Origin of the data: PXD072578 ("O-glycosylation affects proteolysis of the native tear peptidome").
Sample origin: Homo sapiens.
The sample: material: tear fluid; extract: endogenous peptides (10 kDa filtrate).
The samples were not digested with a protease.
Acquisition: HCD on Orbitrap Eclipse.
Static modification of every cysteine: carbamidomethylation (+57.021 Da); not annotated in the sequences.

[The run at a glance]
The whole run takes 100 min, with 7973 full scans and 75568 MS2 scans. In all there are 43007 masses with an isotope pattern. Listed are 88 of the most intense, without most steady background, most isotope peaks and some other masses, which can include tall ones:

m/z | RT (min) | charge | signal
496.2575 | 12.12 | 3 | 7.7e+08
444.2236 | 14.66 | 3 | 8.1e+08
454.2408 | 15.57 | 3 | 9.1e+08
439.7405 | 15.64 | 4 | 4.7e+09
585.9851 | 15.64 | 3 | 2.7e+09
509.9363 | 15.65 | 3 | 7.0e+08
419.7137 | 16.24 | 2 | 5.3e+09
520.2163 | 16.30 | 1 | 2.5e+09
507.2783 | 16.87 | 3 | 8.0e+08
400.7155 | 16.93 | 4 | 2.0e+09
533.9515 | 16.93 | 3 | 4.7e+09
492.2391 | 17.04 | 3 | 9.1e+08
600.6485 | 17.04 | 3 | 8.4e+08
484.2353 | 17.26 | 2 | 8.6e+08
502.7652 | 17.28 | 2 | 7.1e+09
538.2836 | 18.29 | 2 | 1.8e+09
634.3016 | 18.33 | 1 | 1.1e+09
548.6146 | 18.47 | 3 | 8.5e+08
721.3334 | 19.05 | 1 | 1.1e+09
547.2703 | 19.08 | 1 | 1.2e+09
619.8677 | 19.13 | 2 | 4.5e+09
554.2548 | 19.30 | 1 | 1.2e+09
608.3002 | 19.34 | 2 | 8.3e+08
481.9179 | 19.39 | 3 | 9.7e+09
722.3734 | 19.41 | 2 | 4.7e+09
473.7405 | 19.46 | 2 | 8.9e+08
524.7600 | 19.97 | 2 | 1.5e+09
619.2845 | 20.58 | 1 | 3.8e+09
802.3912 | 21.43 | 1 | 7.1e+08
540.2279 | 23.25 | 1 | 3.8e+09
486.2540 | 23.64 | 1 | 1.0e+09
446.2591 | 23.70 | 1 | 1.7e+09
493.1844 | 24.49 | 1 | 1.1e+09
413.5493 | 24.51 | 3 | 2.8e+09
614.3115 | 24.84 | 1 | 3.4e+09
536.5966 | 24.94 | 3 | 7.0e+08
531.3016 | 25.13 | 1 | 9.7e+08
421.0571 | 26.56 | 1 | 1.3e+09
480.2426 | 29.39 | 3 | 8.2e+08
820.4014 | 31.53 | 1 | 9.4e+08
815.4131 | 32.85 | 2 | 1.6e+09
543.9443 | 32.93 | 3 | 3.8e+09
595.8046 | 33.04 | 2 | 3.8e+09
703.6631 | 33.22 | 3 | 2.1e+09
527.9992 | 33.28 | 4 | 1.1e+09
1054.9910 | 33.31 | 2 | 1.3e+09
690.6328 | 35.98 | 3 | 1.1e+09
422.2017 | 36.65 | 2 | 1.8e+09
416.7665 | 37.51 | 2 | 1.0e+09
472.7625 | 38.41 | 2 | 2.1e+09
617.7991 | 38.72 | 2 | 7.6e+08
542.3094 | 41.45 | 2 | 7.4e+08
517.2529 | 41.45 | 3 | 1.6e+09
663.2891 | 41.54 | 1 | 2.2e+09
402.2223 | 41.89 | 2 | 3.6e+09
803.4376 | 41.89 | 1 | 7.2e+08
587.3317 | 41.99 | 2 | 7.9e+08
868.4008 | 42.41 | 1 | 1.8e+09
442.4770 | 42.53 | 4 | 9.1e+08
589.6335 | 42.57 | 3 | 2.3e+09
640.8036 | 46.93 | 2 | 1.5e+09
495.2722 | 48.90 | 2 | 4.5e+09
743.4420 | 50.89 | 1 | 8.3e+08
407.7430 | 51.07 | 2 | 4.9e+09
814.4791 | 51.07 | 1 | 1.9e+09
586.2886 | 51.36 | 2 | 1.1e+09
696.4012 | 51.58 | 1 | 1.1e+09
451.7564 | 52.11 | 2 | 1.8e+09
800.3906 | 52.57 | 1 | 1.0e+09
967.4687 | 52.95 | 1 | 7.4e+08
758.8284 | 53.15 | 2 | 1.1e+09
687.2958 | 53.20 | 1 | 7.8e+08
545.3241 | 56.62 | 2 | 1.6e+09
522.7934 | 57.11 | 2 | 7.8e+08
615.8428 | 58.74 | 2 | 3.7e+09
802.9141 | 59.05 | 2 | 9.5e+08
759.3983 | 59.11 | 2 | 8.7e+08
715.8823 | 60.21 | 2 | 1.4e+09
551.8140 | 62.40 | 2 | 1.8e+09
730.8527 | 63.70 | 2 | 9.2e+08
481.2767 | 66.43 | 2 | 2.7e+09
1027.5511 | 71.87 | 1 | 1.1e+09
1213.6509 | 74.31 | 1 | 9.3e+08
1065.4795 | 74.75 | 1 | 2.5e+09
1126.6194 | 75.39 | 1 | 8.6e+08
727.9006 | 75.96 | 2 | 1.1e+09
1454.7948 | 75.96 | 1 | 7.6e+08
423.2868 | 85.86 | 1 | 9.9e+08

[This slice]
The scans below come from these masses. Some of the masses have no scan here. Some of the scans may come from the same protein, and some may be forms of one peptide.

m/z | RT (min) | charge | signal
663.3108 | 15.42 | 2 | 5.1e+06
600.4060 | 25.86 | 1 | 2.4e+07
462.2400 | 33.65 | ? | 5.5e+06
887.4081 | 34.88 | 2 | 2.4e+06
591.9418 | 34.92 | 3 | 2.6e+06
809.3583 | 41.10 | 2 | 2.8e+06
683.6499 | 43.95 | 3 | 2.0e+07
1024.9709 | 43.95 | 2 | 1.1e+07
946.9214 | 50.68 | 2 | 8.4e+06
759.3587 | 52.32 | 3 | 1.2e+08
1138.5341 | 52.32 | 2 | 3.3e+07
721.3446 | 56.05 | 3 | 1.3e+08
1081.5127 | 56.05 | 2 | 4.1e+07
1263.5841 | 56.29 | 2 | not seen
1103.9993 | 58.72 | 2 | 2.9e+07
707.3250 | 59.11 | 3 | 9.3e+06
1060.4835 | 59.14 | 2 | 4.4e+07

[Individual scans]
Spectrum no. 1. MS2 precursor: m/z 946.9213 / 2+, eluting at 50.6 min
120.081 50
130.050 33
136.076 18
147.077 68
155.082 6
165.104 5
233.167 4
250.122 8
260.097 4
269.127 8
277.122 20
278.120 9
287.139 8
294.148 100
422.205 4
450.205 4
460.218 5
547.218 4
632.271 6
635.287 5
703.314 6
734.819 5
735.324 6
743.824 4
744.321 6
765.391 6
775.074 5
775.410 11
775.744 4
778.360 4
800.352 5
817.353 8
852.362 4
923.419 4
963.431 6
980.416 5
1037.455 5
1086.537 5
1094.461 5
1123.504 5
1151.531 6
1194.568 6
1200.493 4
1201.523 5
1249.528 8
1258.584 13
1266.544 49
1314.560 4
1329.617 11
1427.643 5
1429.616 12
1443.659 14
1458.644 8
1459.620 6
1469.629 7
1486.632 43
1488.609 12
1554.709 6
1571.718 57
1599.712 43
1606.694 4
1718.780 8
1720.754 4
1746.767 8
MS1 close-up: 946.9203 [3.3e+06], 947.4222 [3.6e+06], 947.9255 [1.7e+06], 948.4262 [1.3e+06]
Leading candidate: ATNYNAGDRSTDYGIFQ [0.99]
Annotated peaks: y1+ = 147.08, y2+ = 294.15, y9+ = 1086.54, y11+ = 1258.58, y12+ = 1329.62, y13+ = 1443.66, y14+ = 1606.69, y15+ = 1720.75, b3+ = 287.14, b4+ = 450.21, b6+ = 635.29, b9+ = 963.43, b11+ = 1151.53, b12+ = 1266.54, b13+ = 1429.62, b14+ = 1486.63, b14++ = 743.82, b15+ = 1599.71, b15++ = 800.35, b16+ = 1746.77, y1-NH3+ = 130.05, y2-NH3+ = 277.12, y15-NH3++ = 852.36, b2-H2O+ = 155.08, b3-H2O+ = 269.13, b5-NH3+ = 547.22, b12-NH3+ = 1249.53, b14-NH3+ = 1469.63, b14-H2O++ = 734.82, a4+ = 422.21, a14+ = 1458.64, a15+ = 1571.72, a16+ = 1718.78, internal DRST = 460.22, immonium F = 120.08, immonium Y = 136.08, b14-H2O++ isotope = 735.32, b14++ isotope = 744.32

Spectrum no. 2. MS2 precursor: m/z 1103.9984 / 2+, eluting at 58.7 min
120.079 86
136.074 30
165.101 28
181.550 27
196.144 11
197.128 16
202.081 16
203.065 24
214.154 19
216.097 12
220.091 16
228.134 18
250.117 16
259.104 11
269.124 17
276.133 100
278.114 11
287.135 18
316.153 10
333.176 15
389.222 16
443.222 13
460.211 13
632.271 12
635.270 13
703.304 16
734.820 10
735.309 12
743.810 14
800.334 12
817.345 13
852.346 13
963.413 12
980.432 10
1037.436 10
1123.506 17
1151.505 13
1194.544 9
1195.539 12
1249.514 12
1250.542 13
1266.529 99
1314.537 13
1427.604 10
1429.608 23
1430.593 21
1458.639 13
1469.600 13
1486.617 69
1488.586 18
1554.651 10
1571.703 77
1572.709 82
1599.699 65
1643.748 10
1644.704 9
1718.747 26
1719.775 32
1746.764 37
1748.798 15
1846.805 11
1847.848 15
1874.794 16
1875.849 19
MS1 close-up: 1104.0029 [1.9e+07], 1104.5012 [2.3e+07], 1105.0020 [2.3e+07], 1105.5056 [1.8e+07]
Against scan 1, this peptide measures about 314.15 Da heavier. The peaks in common include scan 1's b3+, b9+, b12+, b13+, b14+, b14++, b15+ and b16+. Shifted by that mass: scan 1's y11+ to 1572.71 (y14+ here), y12+ to 1643.75 (y15+ here).
Leading candidate: ATNYNAGDRSTDYGIFQINS [0.99]
Annotated peaks: y2+ = 220.09, y3+ = 333.18, y14+ = 1572.71, y15+ = 1643.75, b3+ = 287.14, b6+ = 635.27, b9+ = 963.41, b11+ = 1151.51, b12+ = 1266.53, b13+ = 1429.61, b14+ = 1486.62, b14++ = 743.81, b15+ = 1599.70, b16+ = 1746.76, b17+ = 1874.79, y2-H2O+ = 202.08, y2-NH3+ = 203.07, y3-NH3+ = 316.15, y4-H2O+ = 443.22, b3-H2O+ = 269.12, b12-NH3+ = 1249.51, b14-NH3+ = 1469.60, b14-H2O++ = 734.82, b14-NH3++ = 735.31, a11+ = 1123.51, a15+ = 1571.70, internal TN = 216.10, internal IN = 228.13, internal NY-CO = 250.12, internal FQ = 276.13, internal NY = 278.11, internal DRST = 460.21, immonium F = 120.08, immonium Y = 136.07

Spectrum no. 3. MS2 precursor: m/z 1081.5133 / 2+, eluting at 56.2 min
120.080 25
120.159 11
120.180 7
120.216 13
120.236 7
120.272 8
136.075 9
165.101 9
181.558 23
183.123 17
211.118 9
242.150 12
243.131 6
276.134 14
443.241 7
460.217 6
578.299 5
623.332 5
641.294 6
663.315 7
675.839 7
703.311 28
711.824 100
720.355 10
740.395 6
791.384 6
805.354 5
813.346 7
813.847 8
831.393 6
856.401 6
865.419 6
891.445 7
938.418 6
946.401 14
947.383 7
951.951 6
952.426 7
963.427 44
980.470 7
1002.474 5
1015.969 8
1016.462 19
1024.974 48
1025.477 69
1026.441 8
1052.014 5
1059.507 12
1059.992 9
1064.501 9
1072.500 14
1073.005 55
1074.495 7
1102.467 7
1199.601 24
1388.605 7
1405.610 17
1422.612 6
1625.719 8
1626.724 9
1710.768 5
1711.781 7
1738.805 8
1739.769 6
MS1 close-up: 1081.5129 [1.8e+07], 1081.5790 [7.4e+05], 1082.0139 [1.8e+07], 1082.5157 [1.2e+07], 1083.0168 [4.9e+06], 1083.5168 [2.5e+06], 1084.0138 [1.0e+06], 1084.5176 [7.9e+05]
Leading candidate: RATNYNAGDRSTDYGIFQI [0.90]
Annotated peaks: y6+ = 740.40, y10+ = 1199.60, b4+ = 443.24, b6+ = 720.36, b7+ = 791.38, b9+ = 963.43, b13+ = 1422.61, b13++ = 711.82, b17++ = 951.95, b18++ = 1015.97, y2-H2O+ = 242.15, y2-NH3+ = 243.13, y9-H2O+ = 1025.48, b2-NH3+ = 211.12, b6-NH3+ = 703.31, b9-NH3+ = 946.40, b13-NH3+ = 1405.61, b15-NH3+ = 1625.72, b15-NH3++ = 813.35, b16-NH3+ = 1738.81, parent-H2O++ = 1072.50, parent-NH3++ = 1073.01, internal FQ = 276.13, internal DRST = 460.22, immonium F = 120.08, immonium Y = 136.08, b15-NH3++ isotope = 813.85, b15-NH3+ isotope = 1626.72

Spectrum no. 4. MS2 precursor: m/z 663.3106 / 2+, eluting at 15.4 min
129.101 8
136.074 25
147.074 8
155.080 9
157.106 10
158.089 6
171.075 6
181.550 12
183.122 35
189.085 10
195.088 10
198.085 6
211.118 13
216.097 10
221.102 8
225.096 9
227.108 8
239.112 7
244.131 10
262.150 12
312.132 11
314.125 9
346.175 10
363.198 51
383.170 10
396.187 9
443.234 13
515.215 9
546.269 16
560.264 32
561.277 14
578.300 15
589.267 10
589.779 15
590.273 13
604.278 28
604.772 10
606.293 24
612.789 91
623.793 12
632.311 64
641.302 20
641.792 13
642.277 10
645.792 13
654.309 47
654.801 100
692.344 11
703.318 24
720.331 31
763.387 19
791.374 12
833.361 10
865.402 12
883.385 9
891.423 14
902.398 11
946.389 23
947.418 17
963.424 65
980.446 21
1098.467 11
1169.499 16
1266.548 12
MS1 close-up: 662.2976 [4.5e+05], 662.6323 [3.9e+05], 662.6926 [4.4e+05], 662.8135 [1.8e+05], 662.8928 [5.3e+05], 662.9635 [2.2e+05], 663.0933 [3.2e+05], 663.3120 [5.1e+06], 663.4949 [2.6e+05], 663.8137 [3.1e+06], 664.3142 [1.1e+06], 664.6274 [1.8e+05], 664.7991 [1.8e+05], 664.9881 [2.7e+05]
Relative to scan 3, this peptide measures about 836.41 Da lighter. Recurring here: scan 3's b4+, b7+ and b9+. Shifted by that mass: scan 3's y10+ to 363.20 (y3+ here).
Leading candidate: RATNYNAGDRST [0.99]
Annotated peaks: y3+ = 363.20, y8+ = 883.39, y10+ = 1098.47, y11+ = 1169.50, b4+ = 443.23, b5+ = 606.29, b6+ = 720.33, b7+ = 791.37, b7++ = 396.19, b9+ = 963.42, b10++ = 560.26, y2-H2O+ = 189.09, y3-NH3+ = 346.18, b2-NH3+ = 211.12, b5-NH3+ = 589.27, b6-NH3+ = 703.32, b9-NH3+ = 946.39, a5+ = 578.30, a6+ = 692.34, parent-H2O++ = 654.31, parent-NH3++ = 654.80, internal TN-H2O = 198.09, internal TN = 216.10, immonium Y = 136.07

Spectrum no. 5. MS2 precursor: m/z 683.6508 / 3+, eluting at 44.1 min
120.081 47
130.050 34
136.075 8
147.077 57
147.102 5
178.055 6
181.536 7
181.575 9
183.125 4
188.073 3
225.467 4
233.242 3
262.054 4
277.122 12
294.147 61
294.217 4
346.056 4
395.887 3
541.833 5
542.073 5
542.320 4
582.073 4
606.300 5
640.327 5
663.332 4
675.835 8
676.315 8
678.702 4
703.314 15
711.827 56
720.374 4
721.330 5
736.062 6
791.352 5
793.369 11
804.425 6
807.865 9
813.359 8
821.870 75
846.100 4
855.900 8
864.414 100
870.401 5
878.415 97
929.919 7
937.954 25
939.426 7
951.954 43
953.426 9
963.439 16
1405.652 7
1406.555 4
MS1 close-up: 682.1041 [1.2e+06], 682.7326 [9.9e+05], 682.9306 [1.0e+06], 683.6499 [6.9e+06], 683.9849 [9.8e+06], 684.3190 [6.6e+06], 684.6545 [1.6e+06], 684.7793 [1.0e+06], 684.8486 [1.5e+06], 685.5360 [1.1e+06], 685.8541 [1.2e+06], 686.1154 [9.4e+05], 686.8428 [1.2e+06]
Compared with scan 3, this peptide measures about 113.08 Da lighter. Recurring here: scan 3's b9+, b13++ and b17++.
Leading candidate: RATNYNAGDRSTDYGIFQ [0.90]
Annotated peaks: y1+ = 147.08, y2+ = 294.15, b5+ = 606.30, b9+ = 963.44, b13++ = 711.83, b14++ = 793.37, b15++ = 821.87, b16++ = 878.42, b17++ = 951.95, y1-NH3+ = 130.05, y2-NH3+ = 277.12, b6-NH3+ = 703.31, b15-NH3++ = 813.36, immonium F = 120.08, immonium Y = 136.08

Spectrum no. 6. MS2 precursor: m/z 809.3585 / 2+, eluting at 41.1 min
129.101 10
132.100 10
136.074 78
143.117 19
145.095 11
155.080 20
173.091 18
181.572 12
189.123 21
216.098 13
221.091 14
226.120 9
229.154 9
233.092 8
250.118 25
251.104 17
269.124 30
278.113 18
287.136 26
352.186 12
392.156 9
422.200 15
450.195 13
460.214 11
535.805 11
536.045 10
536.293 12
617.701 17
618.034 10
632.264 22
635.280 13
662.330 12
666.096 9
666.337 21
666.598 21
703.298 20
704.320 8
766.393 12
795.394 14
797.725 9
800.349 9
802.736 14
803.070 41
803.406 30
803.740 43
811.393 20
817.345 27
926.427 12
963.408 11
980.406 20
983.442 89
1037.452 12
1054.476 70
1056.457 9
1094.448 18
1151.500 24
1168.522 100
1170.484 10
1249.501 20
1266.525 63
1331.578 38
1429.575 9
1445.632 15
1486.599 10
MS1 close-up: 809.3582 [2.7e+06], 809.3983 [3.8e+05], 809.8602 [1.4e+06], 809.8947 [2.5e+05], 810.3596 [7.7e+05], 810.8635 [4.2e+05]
Relative to scan 1, this peptide measures about 275.13 Da lighter. The peaks in common include scan 1's b3+, b4+, b6+ and b12+. Shifted by that mass: scan 1's y9+ to 811.39 (y7+ here), y11+ to 983.44 (y9+ here), y12+ to 1054.48 (y10+ here), y13+ to 1168.52 (y11+ here), y14+ to 1331.58 (y12+ here).
Leading candidate: ATNYNAGDRSTDYGI [0.99]
Annotated peaks: y1+ = 132.10, y2+ = 189.12, y3+ = 352.19, y7+ = 811.39, y8+ = 926.43, y9+ = 983.44, y10+ = 1054.48, y11+ = 1168.52, y12+ = 1331.58, y13+ = 1445.63, b2+ = 173.09, b3+ = 287.14, b4+ = 450.20, b6+ = 635.28, b11+ = 1151.50, b12+ = 1266.53, b13+ = 1429.58, b14+ = 1486.60, y10-NH3+ = 1037.45, b2-H2O+ = 155.08, b3-H2O+ = 269.12, b12-NH3+ = 1249.50, a2+ = 145.10, a4+ = 422.20, parent-H2O++ = 800.35, internal TN = 216.10, internal YG = 221.09, internal NY-CO = 250.12, internal NY = 278.11, internal NYN = 392.16, internal DRST = 460.21, immonium Y = 136.07

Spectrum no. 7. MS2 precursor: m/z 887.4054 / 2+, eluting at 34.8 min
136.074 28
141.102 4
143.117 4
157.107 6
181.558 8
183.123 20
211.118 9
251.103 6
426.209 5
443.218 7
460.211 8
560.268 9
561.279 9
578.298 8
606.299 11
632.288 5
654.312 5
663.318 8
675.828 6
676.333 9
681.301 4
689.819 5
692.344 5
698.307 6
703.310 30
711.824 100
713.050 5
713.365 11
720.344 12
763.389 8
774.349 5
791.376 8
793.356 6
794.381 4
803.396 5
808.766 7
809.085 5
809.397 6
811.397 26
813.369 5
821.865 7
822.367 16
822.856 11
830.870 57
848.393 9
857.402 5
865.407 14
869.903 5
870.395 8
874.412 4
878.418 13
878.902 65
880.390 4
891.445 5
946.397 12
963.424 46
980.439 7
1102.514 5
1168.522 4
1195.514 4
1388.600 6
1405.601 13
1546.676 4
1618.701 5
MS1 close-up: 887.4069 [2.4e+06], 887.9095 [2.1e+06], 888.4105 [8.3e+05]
Compared with scan 6, this peptide measures about 156.09 Da heavier. The peaks in common include that scan's y7+ and y11+. Shifted by that mass: that scan's b4+ to 606.30 (b5+ here), b6+ to 791.38 (b7+ here).
Leading candidate: RATNYNAGDRSTDYGI [0.99]
Annotated peaks: y7+ = 811.40, y11+ = 1168.52, y14+ = 1546.68, b5+ = 606.30, b6+ = 720.34, b7+ = 791.38, b8+ = 848.39, b9+ = 963.42, b10++ = 560.27, b12++ = 654.31, b13++ = 711.82, b14++ = 793.36, b15++ = 821.87, y7-NH3+ = 794.38, b2-NH3+ = 211.12, b4-NH3+ = 426.21, b6-NH3+ = 703.31, b7-NH3+ = 774.35, b9-NH3+ = 946.40, b10-NH3+ = 1102.51, b13-NH3+ = 1405.60, a6+ = 692.34, a7+ = 763.39, parent-H2O++ = 878.42, parent-NH3++ = 878.90, immonium Y = 136.07

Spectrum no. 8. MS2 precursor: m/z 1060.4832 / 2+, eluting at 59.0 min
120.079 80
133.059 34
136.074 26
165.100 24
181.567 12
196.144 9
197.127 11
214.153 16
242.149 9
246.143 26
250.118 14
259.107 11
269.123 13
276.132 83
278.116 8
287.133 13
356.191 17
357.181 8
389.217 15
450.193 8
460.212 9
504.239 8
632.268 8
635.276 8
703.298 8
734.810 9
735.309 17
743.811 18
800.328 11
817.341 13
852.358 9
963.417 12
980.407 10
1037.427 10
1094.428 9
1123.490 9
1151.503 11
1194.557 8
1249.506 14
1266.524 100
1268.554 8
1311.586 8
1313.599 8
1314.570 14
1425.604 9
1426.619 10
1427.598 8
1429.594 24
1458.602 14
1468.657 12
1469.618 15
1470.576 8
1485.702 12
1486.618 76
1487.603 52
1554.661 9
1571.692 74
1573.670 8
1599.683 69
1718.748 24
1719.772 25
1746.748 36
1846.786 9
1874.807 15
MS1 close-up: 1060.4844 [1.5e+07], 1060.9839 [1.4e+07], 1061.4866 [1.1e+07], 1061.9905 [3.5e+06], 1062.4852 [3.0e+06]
Compared with scan 2, this peptide measures about 87.03 Da lighter. Shared peaks include scan 2's b11+, b12+, b13+, b14+, b14++, b15+, b16+ and b17+. Moved by the same mass: that scan's y2+ to 133.06 (y1+ here), y3+ to 246.14 (y2+ here), y14+ to 1485.70 (y13+ here).
Leading candidate: ATNYNAGDRSTDYGIFQIN [0.99]
Annotated peaks: y1+ = 133.06, y2+ = 246.14, y13+ = 1485.70, b3+ = 287.13, b4+ = 450.19, b6+ = 635.28, b9+ = 963.42, b11+ = 1151.50, b12+ = 1266.52, b13+ = 1429.59, b14+ = 1486.62, b14++ = 743.81, b15+ = 1599.68, b16+ = 1746.75, b17+ = 1874.81, y3-H2O+ = 356.19, y3-NH3+ = 357.18, y4-NH3+ = 504.24, y13-NH3+ = 1468.66, b3-H2O+ = 269.12, b12-NH3+ = 1249.51, b14-NH3+ = 1469.62, b14-H2O++ = 734.81, b14-NH3++ = 735.31, a15+ = 1571.69, internal QI-CO = 214.15, internal QI = 242.15, internal FQ = 276.13, internal IFQ = 389.22, internal DRST = 460.21, immonium F = 120.08, immonium Y = 136.07

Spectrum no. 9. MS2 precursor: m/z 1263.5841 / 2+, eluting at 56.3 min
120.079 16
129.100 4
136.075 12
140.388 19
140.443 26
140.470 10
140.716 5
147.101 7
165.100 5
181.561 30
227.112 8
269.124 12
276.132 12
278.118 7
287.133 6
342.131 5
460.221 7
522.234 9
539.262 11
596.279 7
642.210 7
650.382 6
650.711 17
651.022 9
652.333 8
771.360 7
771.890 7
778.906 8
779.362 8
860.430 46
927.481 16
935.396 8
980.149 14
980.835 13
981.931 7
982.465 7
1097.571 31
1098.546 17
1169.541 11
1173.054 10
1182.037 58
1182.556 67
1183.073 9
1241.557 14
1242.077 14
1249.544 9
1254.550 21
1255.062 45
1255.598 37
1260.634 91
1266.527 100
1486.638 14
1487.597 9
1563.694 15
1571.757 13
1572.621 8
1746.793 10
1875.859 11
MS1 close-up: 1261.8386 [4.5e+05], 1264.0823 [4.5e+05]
Compared with scan 2, this peptide measures about 319.17 Da heavier. Shared peaks include that scan's b3+, b12+, b14+ and b16+. Moved by the same mass: that scan's y2+ to 539.26 (y4+ here), y3+ to 652.33 (y5+ here).
Leading candidate: ATNYNAGDRSTDYGIFQINSRY [0.90]
Annotated peaks: y4+ = 539.26, y5+ = 652.33, y7+ = 927.48, y9+ = 1097.57, y10+ = 1260.63, y14++ = 860.43, b3+ = 287.13, b12+ = 1266.53, b14+ = 1486.64, b16+ = 1746.79, b21++ = 1173.05, y4-NH3+ = 522.23, b3-H2O+ = 269.12, parent-NH3++ = 1255.06, immonium F = 120.08, immonium Y = 136.08

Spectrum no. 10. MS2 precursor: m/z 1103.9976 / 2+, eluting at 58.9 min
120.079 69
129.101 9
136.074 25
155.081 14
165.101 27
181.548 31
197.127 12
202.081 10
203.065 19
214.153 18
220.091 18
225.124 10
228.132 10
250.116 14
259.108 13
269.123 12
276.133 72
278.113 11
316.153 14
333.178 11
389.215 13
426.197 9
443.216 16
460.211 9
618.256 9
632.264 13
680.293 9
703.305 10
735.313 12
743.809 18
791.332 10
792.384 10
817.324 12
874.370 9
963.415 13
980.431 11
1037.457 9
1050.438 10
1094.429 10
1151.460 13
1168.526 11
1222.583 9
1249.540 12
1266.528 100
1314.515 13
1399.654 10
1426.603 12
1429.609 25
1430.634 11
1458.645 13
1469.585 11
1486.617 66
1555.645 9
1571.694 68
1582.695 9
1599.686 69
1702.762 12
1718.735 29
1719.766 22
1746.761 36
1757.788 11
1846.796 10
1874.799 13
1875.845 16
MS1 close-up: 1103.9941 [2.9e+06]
The same precursor as scan 2 and at about the same time. Recurring here: that scan's b13+, b14+, b14++, b15+, b16+, b17+, y2+ and y3+.
Leading candidate: ATNYNAGDRSTDYGIFQINS [0.90]
Annotated peaks: y2+ = 220.09, y3+ = 333.18, y16+ = 1757.79, b9+ = 963.42, b10+ = 1050.44, b12+ = 1266.53, b13+ = 1429.61, b14+ = 1486.62, b14++ = 743.81, b15+ = 1599.69, b16+ = 1746.76, b17+ = 1874.80, y2-H2O+ = 202.08, y2-NH3+ = 203.07, y3-NH3+ = 316.15, y4-H2O+ = 443.22, b2-H2O+ = 155.08, b3-H2O+ = 269.12, b6-NH3+ = 618.26, b14-NH3+ = 1469.59, b14-NH3++ = 735.31, b15-NH3+ = 1582.70, b15-H2O++ = 791.33, a15+ = 1571.69, internal IN = 228.13, internal NY-CO = 250.12, internal FQ = 276.13, internal NY = 278.11, internal IFQ = 389.22, internal DRST = 460.21, immonium F = 120.08, immonium Y = 136.07

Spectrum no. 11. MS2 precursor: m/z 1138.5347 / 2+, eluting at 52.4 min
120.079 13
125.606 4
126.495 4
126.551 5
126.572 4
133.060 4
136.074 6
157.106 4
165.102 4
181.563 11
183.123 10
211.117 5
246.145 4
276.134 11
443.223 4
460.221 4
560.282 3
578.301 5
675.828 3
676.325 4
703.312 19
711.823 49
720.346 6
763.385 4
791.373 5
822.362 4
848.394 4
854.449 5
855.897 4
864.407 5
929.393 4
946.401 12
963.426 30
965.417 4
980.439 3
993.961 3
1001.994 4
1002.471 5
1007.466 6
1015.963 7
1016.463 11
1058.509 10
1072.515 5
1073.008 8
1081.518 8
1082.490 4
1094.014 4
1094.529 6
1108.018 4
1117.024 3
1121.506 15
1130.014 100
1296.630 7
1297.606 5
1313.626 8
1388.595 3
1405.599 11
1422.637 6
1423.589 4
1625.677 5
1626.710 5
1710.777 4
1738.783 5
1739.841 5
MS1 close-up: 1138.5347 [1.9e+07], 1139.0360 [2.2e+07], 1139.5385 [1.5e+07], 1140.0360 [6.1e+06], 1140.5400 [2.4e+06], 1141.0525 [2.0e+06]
Compared with scan 3, this peptide measures about 114.04 Da heavier. Recurring here: scan 3's b6+, b7+, b9+, b13+, b13++ and b18++. Moved by the same mass: scan 3's y6+ to 854.45 (y7+ here), y10+ to 1313.63 (y11+ here).
Leading candidate: RATNYNAGDRSTDYGIFQIN [0.90]
Annotated peaks: y1+ = 133.06, y2+ = 246.15, y7+ = 854.45, y11+ = 1313.63, b6+ = 720.35, b7+ = 791.37, b8+ = 848.39, b9+ = 963.43, b13+ = 1422.64, b13++ = 711.82, b18++ = 1015.96, b19++ = 1072.52, y11-NH3+ = 1296.63, y18-NH3++ = 1016.46, b2-NH3+ = 211.12, b6-NH3+ = 703.31, b9-NH3+ = 946.40, b13-NH3+ = 1405.60, b15-NH3+ = 1625.68, b16-NH3+ = 1738.78, b18-NH3++ = 1007.47, a7+ = 763.39, parent-NH3++ = 1130.01, internal FQ = 276.13, immonium F = 120.08, immonium Y = 136.07, b19++ isotope = 1073.01

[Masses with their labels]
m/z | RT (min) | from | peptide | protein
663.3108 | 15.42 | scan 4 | RATNYNAGDRST | LYZ
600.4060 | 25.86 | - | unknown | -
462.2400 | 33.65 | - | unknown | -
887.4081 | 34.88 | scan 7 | RATNYNAGDRSTDYGI | LYZ
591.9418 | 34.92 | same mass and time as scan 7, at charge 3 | RATNYNAGDRSTDYGI | LYZ
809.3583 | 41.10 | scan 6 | ATNYNAGDRSTDYGI | LYZ
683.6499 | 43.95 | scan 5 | RATNYNAGDRSTDYGIFQ | LYZ
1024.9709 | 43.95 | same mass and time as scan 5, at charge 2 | RATNYNAGDRSTDYGIFQ | LYZ
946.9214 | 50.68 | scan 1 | ATNYNAGDRSTDYGIFQ | LYZ
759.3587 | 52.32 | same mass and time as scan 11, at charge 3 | RATNYNAGDRSTDYGIFQIN | LYZ
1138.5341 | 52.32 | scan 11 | RATNYNAGDRSTDYGIFQIN | LYZ
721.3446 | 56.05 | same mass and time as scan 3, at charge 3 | RATNYNAGDRSTDYGIFQI | LYZ
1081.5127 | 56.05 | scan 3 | RATNYNAGDRSTDYGIFQI | LYZ
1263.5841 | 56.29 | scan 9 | ATNYNAGDRSTDYGIFQINSRY | LYZ
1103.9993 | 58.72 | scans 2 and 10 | ATNYNAGDRSTDYGIFQINS | LYZ
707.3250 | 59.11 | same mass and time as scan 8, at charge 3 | ATNYNAGDRSTDYGIFQIN | LYZ
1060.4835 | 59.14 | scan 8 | ATNYNAGDRSTDYGIFQIN | LYZ

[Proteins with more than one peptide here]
- Scans 1, 2, 3, 4, 5, 6, 7, 8, 9, 10 and 11: 10 peptides of Lysozyme C (LYZ, P61626). These scans cover residues 59-81 of its 148 residues.